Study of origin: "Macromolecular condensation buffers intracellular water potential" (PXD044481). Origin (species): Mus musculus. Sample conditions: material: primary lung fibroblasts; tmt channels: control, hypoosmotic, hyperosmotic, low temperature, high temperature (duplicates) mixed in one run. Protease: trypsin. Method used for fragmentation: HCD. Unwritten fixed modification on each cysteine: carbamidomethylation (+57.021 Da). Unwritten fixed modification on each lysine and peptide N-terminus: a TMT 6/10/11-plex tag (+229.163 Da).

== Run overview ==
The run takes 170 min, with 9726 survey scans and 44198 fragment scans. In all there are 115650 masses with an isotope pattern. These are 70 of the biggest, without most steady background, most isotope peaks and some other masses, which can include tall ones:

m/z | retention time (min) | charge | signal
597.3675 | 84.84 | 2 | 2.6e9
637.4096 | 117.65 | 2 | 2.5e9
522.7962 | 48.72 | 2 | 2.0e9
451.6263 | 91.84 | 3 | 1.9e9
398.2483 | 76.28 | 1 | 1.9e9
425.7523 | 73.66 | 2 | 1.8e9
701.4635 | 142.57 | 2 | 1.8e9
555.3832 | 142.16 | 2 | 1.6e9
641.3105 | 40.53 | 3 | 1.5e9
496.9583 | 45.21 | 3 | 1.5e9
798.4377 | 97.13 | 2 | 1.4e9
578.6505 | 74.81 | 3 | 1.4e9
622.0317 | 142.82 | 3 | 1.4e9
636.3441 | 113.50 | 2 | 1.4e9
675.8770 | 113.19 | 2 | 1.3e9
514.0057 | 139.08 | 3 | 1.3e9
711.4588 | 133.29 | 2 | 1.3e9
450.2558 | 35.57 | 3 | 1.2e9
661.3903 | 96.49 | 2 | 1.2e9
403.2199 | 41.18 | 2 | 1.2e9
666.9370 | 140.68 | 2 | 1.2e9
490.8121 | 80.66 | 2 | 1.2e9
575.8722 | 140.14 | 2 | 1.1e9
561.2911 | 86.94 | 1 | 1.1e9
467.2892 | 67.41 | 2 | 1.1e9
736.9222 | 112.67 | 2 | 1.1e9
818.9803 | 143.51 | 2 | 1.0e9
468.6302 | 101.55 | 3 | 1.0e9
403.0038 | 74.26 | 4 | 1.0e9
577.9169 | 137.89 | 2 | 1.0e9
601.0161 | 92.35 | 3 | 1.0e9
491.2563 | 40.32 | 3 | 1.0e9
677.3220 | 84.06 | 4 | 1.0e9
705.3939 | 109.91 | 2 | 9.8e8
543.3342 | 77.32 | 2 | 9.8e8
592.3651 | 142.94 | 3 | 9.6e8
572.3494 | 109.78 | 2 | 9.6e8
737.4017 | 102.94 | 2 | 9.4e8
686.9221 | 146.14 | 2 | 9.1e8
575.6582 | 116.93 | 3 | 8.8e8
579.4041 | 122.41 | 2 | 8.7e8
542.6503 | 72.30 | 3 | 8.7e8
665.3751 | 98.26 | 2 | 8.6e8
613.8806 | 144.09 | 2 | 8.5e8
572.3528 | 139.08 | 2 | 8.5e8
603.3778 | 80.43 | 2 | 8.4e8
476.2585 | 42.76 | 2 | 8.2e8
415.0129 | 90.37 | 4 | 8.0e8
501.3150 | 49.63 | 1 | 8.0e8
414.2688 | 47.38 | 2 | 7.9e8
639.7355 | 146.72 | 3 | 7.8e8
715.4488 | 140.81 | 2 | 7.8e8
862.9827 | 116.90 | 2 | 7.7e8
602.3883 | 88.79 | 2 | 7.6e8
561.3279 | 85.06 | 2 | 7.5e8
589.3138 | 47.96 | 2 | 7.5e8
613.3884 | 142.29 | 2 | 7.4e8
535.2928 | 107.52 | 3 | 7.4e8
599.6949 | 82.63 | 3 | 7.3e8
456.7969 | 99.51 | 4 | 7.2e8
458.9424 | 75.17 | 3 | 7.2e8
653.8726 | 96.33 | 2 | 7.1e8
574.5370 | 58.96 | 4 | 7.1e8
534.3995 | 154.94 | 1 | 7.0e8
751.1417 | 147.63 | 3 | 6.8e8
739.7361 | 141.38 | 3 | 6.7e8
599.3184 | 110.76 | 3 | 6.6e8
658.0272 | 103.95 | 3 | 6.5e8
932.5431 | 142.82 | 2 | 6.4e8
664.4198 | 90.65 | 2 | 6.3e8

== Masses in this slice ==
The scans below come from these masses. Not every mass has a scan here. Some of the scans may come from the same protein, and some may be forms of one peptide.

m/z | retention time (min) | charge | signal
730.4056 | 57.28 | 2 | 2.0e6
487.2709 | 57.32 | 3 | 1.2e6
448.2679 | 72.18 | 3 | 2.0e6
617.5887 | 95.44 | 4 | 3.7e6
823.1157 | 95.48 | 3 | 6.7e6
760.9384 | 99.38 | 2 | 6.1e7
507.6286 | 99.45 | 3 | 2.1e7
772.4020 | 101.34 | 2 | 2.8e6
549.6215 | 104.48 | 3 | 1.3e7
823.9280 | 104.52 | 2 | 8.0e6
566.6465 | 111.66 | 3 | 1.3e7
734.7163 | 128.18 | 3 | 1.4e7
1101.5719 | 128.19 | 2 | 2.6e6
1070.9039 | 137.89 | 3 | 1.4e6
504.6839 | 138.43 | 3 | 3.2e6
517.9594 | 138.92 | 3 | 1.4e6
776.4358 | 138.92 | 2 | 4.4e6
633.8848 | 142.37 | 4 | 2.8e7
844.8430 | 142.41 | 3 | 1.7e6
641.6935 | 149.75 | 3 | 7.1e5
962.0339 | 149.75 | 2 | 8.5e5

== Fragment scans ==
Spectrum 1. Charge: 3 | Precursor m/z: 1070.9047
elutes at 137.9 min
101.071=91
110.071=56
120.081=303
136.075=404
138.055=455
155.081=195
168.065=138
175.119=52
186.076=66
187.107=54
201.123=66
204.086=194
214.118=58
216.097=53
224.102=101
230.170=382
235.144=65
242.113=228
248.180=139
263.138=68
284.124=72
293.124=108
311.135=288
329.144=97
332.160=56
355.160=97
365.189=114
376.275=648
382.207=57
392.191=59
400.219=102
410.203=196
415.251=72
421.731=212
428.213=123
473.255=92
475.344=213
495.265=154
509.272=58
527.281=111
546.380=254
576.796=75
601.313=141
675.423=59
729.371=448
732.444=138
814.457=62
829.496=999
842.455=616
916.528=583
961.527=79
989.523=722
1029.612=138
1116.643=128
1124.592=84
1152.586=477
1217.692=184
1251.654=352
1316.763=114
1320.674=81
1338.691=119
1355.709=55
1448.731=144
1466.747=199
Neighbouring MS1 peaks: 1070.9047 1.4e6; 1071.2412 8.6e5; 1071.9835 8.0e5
Peptide matches: {"NEQQLFYVSQPGSSVVTSLSPGEAVK isolated at M+1": "99%"}
From: Double-strand break repair protein MRE11 (Mre11, Q61216)
Assignments: 376.275 y1; 475.344 y2; 546.380 y3; 675.423 y4; 732.444 y5; 829.496 y6; 415.251 y6 2+; 916.528 y7; 1029.612 y8; 1116.643 y9; 1217.692 y10; 1316.763 y11; 473.255 b2; 601.313 b3; 729.371 b4; 842.455 b5; 989.523 b6; 1152.586 b7; 1251.654 b8; 1338.691 b9; 1466.747 b10; 1320.674 b9-H2O; 1448.731 b10-H2O; 814.457 a5; 961.527 a6; 1124.592 a7; 155.081 int PG; 187.107 int VS; 201.123 int VT; 216.097 int SQ; 224.102 int PGS-H2O; 235.144 int YV-CO; 242.113 int PGS; 263.138 int YV; 284.124 int PGE; 329.144 int PGSS; 355.160 int PGEA; 428.213 int PGSSV; 527.281 int PGSSVV; 101.071 imm(Q); 120.081 imm(F); 136.075 imm(Y); 230.170 whole tag

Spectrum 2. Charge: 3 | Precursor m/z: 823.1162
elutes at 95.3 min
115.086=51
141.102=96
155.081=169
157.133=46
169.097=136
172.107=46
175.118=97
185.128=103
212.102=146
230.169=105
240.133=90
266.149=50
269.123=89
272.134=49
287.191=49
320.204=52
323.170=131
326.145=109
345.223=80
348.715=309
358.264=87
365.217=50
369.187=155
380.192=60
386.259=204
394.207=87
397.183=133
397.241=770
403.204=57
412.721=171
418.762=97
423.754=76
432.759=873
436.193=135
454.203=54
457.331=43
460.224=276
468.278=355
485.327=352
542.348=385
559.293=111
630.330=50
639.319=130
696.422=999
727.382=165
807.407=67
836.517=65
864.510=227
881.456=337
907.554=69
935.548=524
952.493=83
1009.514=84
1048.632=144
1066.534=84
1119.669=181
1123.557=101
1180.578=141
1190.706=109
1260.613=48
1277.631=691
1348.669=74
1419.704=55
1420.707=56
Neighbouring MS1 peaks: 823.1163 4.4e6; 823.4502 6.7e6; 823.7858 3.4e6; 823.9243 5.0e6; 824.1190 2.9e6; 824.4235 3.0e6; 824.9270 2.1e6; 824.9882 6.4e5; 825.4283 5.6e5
Peptide matches: {"GVVGPGPAAIAAPGGGGAGPPAVGGGGGR": "99%"}
From: Oxysterol-binding protein 1 (Osbp, Q3B7Z2)
Assignments: 175.118 y1; 403.204 y5; 460.224 y6; 559.293 y7; 630.330 y8; 727.382 y9; 412.721 y10 2+; 881.456 y11; 952.493 y12; 1009.514 y13; 1066.534 y14; 1123.557 y15; 1180.578 y16; 1277.631 y17; 639.319 y17 2+; 1348.669 y18; 1419.704 y19; 287.191 b1; 386.259 b2; 485.327 b3; 542.348 b4; 696.422 b6; 864.510 b8; 935.548 b9; 1048.632 b10; 1119.669 b11; 1190.706 b12; 272.134 y3-NH3; 807.407 y10-NH3; 1260.613 y17-NH3; 358.264 a2; 457.331 a3; 836.517 a8; 907.554 a9; 141.102 int PA-CO; 155.081 int GP; 157.133 int AI-CO; 169.097 int PA; 185.128 int AI; 212.102 int GPG; 240.133 int PAA; 266.149 int PPA; 269.123 int PGGG; 323.170 int PGPA; 326.145 int PGGGG; 365.217 int PPAV; 394.207 int PGPAA; 397.183 int PGGGGA; 230.169 whole tag; 1420.707 y19 isotope

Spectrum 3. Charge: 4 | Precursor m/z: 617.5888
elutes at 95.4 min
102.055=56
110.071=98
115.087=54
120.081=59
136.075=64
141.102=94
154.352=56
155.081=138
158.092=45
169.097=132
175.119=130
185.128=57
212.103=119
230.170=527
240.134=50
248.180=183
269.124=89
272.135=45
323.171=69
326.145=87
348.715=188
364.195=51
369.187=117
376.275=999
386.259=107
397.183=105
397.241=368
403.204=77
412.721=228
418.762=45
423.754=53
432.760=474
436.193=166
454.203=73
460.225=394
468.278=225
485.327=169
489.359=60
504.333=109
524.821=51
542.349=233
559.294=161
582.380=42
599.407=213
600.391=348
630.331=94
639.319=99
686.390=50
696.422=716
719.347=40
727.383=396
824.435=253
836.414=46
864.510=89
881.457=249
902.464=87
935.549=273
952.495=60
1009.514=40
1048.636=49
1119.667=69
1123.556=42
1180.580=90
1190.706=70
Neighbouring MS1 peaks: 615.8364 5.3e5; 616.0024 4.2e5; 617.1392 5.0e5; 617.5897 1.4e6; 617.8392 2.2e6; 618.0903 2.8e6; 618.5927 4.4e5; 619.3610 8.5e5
Same neutral mass as scan 2, in a different charge state and at about the same time. Recurring here: scan 2's y9, y10 2+, y11, y12, y13, y15, y16 and y17 2+.
Peptide matches: {"GVVGPGPAAIAAPGGGGAGPPAVGGGGGR": "99%"}
From: Oxysterol-binding protein 1 (Osbp, Q3B7Z2)
Assignments: 175.119 y1; 403.204 y5; 460.225 y6; 559.294 y7; 630.331 y8; 727.383 y9; 364.195 y9 2+; 824.435 y10; 412.721 y10 2+; 881.457 y11; 952.495 y12; 1009.514 y13; 1123.556 y15; 1180.580 y16; 639.319 y17 2+; 386.259 b2; 485.327 b3; 542.349 b4; 696.422 b6; 864.510 b8; 935.549 b9; 1048.636 b10; 1119.667 b11; 1190.706 b12; 158.092 y1-NH3; 272.135 y3-NH3; 141.102 int PA-CO; 155.081 int GP; 169.097 int PA; 185.128 int AI; 212.103 int GPG; 240.134 int PAA; 269.124 int PGGG; 323.171 int PGPA; 326.145 int PGGGG; 397.183 int PGGGGA; 230.170 whole tag

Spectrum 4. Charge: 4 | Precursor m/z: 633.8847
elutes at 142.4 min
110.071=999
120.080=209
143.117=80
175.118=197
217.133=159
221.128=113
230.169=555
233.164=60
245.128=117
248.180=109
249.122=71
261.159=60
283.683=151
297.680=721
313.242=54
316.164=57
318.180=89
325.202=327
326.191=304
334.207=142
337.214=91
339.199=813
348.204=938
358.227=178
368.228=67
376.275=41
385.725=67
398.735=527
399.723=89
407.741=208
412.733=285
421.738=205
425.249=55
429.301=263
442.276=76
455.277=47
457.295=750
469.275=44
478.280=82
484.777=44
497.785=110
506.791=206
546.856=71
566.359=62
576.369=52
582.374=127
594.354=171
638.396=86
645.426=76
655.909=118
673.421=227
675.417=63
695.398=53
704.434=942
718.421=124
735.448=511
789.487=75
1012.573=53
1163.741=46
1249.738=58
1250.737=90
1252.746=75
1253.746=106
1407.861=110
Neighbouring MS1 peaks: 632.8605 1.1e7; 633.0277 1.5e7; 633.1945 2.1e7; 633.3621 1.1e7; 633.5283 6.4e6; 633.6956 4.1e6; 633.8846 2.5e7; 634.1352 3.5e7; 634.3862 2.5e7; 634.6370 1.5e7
Peptide matches: {"AGVHTFLGIPFAKPPVGPLR": "99%"}
From: Acylcarnitine hydrolase (Ces2c, Q91WG0)
Assignments: 175.118 y1; 442.276 y4; 638.396 y6; 735.448 y7; 368.228 y7 2+; 546.856 y8 2+; 1163.741 y9; 582.374 y9 2+; 655.909 y10 2+; 1407.861 y11; 704.434 y11 2+; 789.487 y13 2+; 358.227 b2; 457.295 b3; 594.354 b4; 297.680 b4 2+; 695.398 b5; 348.204 b5 2+; 421.738 b6 2+; 478.280 b7 2+; 1012.573 b8; 506.791 b8 2+; 425.249 y4-NH3; 718.421 y7-NH3; 339.199 b5-H2O 2+; 412.733 b6-H2O 2+; 469.275 b7-H2O 2+; 497.785 b8-H2O 2+; 429.301 a3; 566.359 a4; 217.133 int PF-CO; 221.128 int TF-CO; 233.164 int FL-CO; 245.128 int PF; 249.122 int TF; 261.159 int FL; 316.164 int PFA; 318.180 int FLG; 576.369 int FAK; 673.421 int PFAK; 110.071 imm(H); 120.080 imm(F); 230.169 whole tag

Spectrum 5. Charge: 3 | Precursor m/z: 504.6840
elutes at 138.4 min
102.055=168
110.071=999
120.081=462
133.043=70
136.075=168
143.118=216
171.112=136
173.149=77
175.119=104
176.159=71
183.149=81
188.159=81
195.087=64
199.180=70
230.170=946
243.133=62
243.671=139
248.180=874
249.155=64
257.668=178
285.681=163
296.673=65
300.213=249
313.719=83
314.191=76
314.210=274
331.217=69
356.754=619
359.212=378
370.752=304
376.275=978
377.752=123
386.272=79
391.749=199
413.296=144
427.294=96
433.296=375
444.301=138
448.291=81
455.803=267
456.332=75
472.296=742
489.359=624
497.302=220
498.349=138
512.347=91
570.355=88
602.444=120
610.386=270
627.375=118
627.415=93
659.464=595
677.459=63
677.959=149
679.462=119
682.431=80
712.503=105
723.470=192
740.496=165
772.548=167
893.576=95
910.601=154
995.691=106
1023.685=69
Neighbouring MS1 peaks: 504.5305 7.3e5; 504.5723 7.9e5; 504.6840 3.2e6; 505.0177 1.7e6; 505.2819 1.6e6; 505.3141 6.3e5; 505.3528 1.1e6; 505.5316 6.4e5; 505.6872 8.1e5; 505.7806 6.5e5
Peptide matches: {"RQLLIGLLK": "99%"}
From: Syndetin (Vps50, Q8CI71)
Assignments: 376.275 y1; 489.359 y2; 602.444 y3; 659.464 y4; 772.548 y5; 386.272 b1; 257.668 b2 2+; 627.415 b3; 314.210 b3 2+; 740.496 b4; 370.752 b4 2+; 427.294 b5 2+; 910.601 b6; 455.803 b6 2+; 1023.685 b7; 512.347 b7 2+; 497.302 b2-NH3; 249.155 b2-NH3 2+; 610.386 b3-NH3; 723.470 b4-NH3; 893.576 b6-NH3; 712.503 a4; 995.691 a7; 230.170 whole tag

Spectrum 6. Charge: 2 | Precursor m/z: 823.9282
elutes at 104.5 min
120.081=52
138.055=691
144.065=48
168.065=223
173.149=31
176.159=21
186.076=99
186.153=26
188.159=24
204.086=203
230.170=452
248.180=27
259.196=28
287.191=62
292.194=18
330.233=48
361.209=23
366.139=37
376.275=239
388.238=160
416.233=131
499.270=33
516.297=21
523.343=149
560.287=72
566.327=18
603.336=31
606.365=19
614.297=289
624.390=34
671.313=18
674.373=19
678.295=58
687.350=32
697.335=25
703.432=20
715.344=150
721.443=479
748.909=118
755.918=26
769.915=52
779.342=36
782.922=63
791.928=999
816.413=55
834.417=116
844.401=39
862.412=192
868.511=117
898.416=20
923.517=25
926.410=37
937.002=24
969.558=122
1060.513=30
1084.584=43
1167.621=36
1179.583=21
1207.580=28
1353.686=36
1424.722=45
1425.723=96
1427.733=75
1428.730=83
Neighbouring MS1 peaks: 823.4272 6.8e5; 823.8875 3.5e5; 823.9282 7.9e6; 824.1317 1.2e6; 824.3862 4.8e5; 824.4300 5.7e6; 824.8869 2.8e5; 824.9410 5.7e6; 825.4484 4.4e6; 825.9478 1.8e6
Peptide matches: {"GEM(ox)DTFPTFK": "99%"}
From: ATP synthase peripheral stalk subunit F6, mitochondrial (Atp5pf, P97450)
Assignments: 376.275 y1; 523.343 y2; 624.390 y3; 721.443 y4; 868.511 y5; 969.558 y6; 1084.584 y7; 287.191 b1; 416.233 b2; 678.295 b4; 779.342 b5; 926.410 b6; 703.432 y4-H2O; 1167.621 y8-CH4SO; 499.270 b3-CH4SO; 614.297 b4-CH4SO; 715.344 b5-CH4SO; 862.412 b6-CH4SO; 1060.513 b8-CH4SO; 1207.580 b9-CH4SO; 259.196 a1; 388.238 a2; 898.416 a6; 791.928 parent-CH4SO 2+; 120.081 imm(F); 230.170 whole tag

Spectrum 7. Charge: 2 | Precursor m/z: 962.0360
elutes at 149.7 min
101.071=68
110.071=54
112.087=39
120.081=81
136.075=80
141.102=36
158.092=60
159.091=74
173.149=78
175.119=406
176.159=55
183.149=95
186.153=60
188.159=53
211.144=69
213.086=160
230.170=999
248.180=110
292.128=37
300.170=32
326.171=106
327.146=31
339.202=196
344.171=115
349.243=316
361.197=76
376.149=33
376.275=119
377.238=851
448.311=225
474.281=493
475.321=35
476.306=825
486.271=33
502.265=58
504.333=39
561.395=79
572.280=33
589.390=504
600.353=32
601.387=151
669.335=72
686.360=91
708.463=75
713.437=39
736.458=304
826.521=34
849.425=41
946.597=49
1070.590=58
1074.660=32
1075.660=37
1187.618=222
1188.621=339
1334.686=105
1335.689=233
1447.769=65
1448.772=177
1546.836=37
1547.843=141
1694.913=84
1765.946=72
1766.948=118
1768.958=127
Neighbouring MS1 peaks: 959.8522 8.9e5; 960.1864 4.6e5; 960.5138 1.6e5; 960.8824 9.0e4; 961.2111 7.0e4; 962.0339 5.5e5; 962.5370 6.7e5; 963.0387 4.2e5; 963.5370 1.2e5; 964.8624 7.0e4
Peptide matches: {"FVIFPIQYPDIWR": "99%"}
From: Ribonucleoside-diphosphate reductase subunit M2 B (Rrm2b, Q6PEE3)
Assignments: 175.119 y1; 361.197 y2; 474.281 y3; 686.360 y5; 849.425 y6; 1187.618 y9; 1334.686 y10; 1447.769 y11; 1546.836 y12; 377.238 b1; 476.306 b2; 589.390 b3; 736.458 b4; 946.597 b6; 1074.660 b7; 158.092 y1-NH3; 344.171 y2-NH3; 572.280 y4-NH3; 669.335 y5-NH3; 349.243 a1; 448.311 a2; 561.395 a3; 708.463 a4; 183.149 int PI-CO; 211.144 int PI; 213.086 int PD; 292.128 int QY; 300.170 int IW; 326.171 int PDI; 339.202 int PIQ; 376.149 int YPD; 486.271 int FPIQ; 502.265 int PIQY; 101.071 imm(Q); 112.087 imm(R-NH3); 120.081 imm(F); 136.075 imm(Y); 159.091 imm(W); 230.170 whole tag; 1075.660 b7 isotope

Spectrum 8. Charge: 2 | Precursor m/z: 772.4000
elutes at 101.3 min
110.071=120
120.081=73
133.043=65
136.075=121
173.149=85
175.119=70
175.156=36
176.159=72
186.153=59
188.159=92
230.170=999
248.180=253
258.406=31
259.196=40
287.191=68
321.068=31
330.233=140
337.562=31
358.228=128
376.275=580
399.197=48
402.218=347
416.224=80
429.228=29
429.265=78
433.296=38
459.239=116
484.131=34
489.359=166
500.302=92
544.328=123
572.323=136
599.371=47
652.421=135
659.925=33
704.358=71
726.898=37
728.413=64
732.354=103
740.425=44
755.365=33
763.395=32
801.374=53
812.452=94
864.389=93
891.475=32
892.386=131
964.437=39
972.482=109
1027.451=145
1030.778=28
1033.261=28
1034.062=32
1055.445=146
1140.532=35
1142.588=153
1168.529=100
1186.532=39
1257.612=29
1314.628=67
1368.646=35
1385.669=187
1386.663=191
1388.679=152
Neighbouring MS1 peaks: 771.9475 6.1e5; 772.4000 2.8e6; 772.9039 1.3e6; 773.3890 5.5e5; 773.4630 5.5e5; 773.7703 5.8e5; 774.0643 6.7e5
Peptide matches: {"GDGLCCYLK": "99%"}
From: 17S U2 SnRNP complex component HTATSF1 (Htatsf1, Q8BGC0)
Assignments: 376.275 y1; 489.359 y2; 652.421 y3; 812.452 y4; 972.482 y5; 1142.588 y7; 1257.612 y8; 287.191 b1; 402.218 b2; 459.239 b3; 572.323 b4; 732.354 b5; 892.386 b6; 1055.445 b7; 1168.529 b8; 259.196 a1; 544.328 a4; 704.358 a5; 864.389 a6; 1027.451 a7; 1140.532 a8; 763.395 parent-H2O 2+; 484.131 int CCY; 133.043 imm(C(cam)); 136.075 imm(Y); 230.170 whole tag

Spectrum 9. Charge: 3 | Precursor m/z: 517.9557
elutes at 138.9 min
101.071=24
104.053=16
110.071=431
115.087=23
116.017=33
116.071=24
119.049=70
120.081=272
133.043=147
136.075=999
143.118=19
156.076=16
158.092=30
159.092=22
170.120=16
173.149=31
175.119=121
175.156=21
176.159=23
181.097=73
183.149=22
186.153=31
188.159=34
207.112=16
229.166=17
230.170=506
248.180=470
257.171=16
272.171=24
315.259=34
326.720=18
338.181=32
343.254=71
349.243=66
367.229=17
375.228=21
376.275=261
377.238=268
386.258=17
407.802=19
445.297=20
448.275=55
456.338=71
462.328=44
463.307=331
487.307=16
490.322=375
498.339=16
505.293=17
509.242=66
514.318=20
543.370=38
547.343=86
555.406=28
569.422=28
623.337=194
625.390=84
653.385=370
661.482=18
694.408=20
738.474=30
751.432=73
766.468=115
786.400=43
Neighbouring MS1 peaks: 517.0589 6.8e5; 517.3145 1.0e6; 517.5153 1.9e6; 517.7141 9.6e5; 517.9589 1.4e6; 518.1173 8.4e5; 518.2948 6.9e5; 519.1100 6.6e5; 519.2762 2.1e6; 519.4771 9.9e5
Peptide matches: {"FLYLYCSK": "90%"}
From: Autophagy-related protein 2 homolog B (Atg2b, Q80XK6)
Assignments: 376.275 y1; 463.307 y2; 623.337 y3; 786.400 y4; 377.238 b1; 490.322 b2; 653.385 b3; 766.468 b4; 445.297 y2-H2O; 349.243 a1; 462.328 a2; 625.390 a3; 738.474 a4; 120.081 imm(F); 133.043 imm(C(cam)); 136.075 imm(Y); 230.170 whole tag

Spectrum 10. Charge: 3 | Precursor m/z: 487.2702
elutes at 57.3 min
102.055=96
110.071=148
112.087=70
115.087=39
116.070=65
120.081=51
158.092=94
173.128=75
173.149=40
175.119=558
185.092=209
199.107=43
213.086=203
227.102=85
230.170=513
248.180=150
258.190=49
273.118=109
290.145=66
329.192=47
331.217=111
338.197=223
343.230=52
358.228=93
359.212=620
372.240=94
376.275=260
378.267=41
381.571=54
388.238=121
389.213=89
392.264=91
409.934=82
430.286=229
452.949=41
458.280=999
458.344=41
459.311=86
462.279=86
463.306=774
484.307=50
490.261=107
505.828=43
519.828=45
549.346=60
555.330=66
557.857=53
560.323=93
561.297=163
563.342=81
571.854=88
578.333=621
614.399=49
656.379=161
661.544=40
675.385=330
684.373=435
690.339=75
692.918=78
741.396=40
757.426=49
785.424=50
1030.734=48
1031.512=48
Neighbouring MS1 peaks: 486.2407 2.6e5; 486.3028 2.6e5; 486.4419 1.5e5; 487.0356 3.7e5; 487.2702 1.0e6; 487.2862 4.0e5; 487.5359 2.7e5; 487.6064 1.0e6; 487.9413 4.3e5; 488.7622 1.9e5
Peptide matches: {"EVPETPDSK": "99%"}
From: 17S U2 SnRNP complex component HTATSF1 (Htatsf1, Q8BGC0)
Assignments: 376.275 y1; 463.306 y2; 578.333 y3; 675.385 y4; 338.197 y4 2+; 359.212 b1; 458.280 b2; 555.330 b3; 684.373 b4; 785.424 b5; 560.323 y3-H2O; 329.192 y4-H2O 2+; 331.217 a1; 430.286 a2; 656.379 a4; 757.426 a5; 185.092 int PD-CO; 199.107 int TP; 213.086 int PD; 227.102 int PE; 102.055 imm(E); 230.170 whole tag

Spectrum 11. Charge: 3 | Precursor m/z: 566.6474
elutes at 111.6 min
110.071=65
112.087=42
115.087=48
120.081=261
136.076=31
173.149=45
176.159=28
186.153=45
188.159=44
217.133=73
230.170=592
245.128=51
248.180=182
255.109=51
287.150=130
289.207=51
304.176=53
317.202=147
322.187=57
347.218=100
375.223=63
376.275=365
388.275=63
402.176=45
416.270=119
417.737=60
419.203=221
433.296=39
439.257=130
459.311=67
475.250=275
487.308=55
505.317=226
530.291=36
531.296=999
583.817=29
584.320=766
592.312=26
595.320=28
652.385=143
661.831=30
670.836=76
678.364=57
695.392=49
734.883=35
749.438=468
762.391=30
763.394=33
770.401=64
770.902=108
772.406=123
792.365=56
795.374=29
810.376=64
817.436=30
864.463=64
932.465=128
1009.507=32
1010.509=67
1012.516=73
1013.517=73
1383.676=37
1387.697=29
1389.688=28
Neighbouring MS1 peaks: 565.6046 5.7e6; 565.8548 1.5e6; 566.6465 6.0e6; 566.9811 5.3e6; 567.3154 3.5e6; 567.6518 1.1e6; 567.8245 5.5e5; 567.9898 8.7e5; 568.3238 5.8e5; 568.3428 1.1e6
Peptide matches: {"SVDFRDPFEK": "99%"}
From: E3 ubiquitin-protein ligase RBBP6 (Rbbp6, P97868)
Assignments: 376.275 y1; 505.317 y2; 652.385 y3; 749.438 y4; 375.223 y4 2+; 864.463 y5; 584.320 y7 2+; 317.202 b1; 416.270 b2; 531.296 b3; 678.364 b4; 417.737 b5 2+; 475.250 b6 2+; 661.831 b9 2+; 487.308 y2-H2O; 817.436 b5-NH3; 932.465 b6-NH3; 289.207 a1; 388.275 a2; 217.133 int PF-CO; 245.128 int PF; 304.176 int FR; 419.203 int DFR; 112.087 imm(R-NH3); 120.081 imm(F); 230.170 whole tag

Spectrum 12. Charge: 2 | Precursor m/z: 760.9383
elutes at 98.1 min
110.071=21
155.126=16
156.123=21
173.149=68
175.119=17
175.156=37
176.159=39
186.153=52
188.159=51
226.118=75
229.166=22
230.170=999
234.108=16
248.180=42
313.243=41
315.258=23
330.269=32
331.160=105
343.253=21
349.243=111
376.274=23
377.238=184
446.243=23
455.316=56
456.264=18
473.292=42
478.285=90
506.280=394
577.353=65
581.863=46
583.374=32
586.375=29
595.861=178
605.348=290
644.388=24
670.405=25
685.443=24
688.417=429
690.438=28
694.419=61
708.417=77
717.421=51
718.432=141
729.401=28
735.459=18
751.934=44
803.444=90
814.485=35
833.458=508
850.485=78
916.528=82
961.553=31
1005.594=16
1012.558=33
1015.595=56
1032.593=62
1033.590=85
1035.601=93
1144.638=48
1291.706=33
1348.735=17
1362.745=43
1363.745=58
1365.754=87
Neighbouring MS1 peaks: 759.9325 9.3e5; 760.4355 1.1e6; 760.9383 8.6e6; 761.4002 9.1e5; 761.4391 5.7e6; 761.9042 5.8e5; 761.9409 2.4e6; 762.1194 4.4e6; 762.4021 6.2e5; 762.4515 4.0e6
Peptide matches: {"FEVIDKPQS": "99%"}
From: ATP synthase peripheral stalk subunit F6, mitochondrial (Atp5pf, P97450)
Assignments: 234.108 y2; 331.160 y3; 688.417 y4; 803.444 y5; 916.528 y6; 1015.595 y7; 1144.638 y8; 377.238 b1; 506.280 b2; 605.348 b3; 718.432 b4; 833.458 b5; 595.861 b6 2+; 644.388 b7 2+; 708.417 b8 2+; 670.405 y4-H2O; 349.243 a1; 478.285 a2; 577.353 a3; 690.438 a4; 751.934 parent-H2O 2+; 226.118 int PQ; 455.316 int KP; 473.292 int DK; 583.374 int KPQ; 586.375 int IDK; 685.443 int VIDK; 230.170 whole tag

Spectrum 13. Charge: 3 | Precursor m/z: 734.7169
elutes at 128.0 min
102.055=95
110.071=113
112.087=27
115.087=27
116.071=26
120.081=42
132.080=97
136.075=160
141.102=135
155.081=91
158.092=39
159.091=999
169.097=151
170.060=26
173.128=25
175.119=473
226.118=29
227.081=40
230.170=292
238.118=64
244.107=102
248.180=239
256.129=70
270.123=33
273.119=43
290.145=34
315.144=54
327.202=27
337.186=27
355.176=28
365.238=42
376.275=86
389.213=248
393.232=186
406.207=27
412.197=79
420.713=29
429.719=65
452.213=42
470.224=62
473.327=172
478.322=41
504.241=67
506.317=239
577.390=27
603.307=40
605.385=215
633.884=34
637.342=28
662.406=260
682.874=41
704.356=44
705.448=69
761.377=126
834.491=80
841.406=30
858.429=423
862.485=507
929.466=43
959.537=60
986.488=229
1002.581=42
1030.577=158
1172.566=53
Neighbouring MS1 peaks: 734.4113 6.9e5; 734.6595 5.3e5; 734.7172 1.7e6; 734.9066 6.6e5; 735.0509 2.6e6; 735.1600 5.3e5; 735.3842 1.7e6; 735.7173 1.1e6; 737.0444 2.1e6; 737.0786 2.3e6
Peptide matches: {"YLVGAEPAWGAPGTVDVDR": "99%"}
From: Mitochondrial-processing peptidase subunit alpha (Pmpca, Q9DC61)
Assignments: 175.119 y1; 290.145 y2; 389.213 y3; 504.241 y4; 603.307 y5; 704.356 y6; 761.377 y7; 858.429 y8; 429.719 y8 2+; 929.466 y9; 986.488 y10; 1172.566 y11; 393.232 b1; 506.317 b2; 605.385 b3; 662.406 b4; 862.485 b6; 959.537 b7; 1030.577 b8; 158.092 y1-NH3; 273.119 y2-NH3; 244.107 y4-NH3 2+; 841.406 y8-NH3; 420.713 y8-H2O 2+; 365.238 a1; 478.322 a2; 577.390 a3; 834.491 a6; 1002.581 a8; 141.102 int PA-CO; 155.081 int PG; 169.097 int PA; 226.118 int GAP; 238.118 int PGT-H2O; 256.129 int PGT; 315.144 int AWG; 355.176 int PAW; 412.197 int PAWG; 470.224 int PGTVD; 102.055 imm(E); 112.087 imm(R-NH3); 136.075 imm(Y); 159.091 imm(W); 230.170 whole tag

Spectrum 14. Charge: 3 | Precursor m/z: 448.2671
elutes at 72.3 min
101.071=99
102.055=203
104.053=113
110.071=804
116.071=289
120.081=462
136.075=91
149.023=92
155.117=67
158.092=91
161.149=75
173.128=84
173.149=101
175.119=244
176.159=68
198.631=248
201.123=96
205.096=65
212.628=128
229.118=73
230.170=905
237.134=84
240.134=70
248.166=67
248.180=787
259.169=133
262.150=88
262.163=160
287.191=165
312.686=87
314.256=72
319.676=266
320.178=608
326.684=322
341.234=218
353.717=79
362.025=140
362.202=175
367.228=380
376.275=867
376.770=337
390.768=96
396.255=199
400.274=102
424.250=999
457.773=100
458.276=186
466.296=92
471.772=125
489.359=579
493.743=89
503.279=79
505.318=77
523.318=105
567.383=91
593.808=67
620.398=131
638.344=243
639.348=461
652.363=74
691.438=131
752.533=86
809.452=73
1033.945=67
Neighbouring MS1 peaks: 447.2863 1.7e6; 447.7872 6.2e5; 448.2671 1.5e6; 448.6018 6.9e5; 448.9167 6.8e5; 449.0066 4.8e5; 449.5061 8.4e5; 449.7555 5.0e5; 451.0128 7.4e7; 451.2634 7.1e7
Peptide matches: {"GHVEAMLK": "99%"}
From: Ras and Rab interactor 2 (Rin2, Q9D684)
Assignments: 376.275 y1; 489.359 y2; 620.398 y3; 691.438 y4; 287.191 b1; 424.250 b2; 212.628 b2 2+; 523.318 b3; 262.163 b3 2+; 652.363 b4; 326.684 b4 2+; 362.202 b5 2+; 396.255 a2; 102.055 imm(E); 104.053 imm(M); 110.071 imm(H); 230.170 whole tag

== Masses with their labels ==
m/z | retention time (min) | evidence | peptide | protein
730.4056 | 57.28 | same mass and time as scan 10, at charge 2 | EVPETPDSK | Htatsf1
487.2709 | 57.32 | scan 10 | EVPETPDSK | Htatsf1
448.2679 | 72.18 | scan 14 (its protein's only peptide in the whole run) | GHVEAMLK | Rin2 (rests on one peptide)
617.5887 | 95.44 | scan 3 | GVVGPGPAAIAAPGGGGAGPPAVGGGGGR | Osbp
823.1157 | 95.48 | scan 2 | GVVGPGPAAIAAPGGGGAGPPAVGGGGGR | Osbp
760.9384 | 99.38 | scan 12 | FEVIDKPQS | Atp5pf
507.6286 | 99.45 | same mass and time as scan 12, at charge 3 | FEVIDKPQS | Atp5pf
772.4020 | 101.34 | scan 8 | GDGLCCYLK | Htatsf1
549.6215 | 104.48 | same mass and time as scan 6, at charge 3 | GEM(ox)DTFPTFK | Atp5pf
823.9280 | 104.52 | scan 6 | GEM(ox)DTFPTFK | Atp5pf
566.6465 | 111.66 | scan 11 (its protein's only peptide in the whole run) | SVDFRDPFEK | Rbbp6 (rests on one peptide)
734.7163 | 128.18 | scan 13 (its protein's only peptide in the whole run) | YLVGAEPAWGAPGTVDVDR | Pmpca (rests on one peptide)
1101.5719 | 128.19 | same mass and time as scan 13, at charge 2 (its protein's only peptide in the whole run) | YLVGAEPAWGAPGTVDVDR | Pmpca (rests on one peptide)
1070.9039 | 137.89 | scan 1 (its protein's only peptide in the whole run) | NEQQLFYVSQPGSSVVTSLSPGEAVK isolated at M+1 | Mre11 (rests on one peptide)
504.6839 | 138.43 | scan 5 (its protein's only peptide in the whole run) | RQLLIGLLK | Vps50 (rests on one peptide)
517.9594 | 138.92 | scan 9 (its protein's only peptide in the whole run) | FLYLYCSK | Atg2b (rests on one peptide)
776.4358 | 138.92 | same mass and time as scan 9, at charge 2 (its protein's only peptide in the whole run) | FLYLYCSK | Atg2b (rests on one peptide)
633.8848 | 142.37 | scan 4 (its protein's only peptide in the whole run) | AGVHTFLGIPFAKPPVGPLR | Ces2c (rests on one peptide)
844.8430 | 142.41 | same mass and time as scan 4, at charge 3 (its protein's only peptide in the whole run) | AGVHTFLGIPFAKPPVGPLR | Ces2c (rests on one peptide)
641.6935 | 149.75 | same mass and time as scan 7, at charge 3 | FVIFPIQYPDIWR | Rrm2b
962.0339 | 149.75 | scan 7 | FVIFPIQYPDIWR | Rrm2b

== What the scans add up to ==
- Scans 6 and 12: 2 peptides of ATP synthase peripheral stalk subunit F6, mitochondrial (Atp5pf, P97450). These scans cover residues 85-94 and 100-108 of its 108 residues.
- Scans 8 and 10: 2 peptides of 17S U2 SnRNP complex component HTATSF1 (Htatsf1, Q8BGC0). These scans cover residues 105-113 and 183-191 of its 757 residues.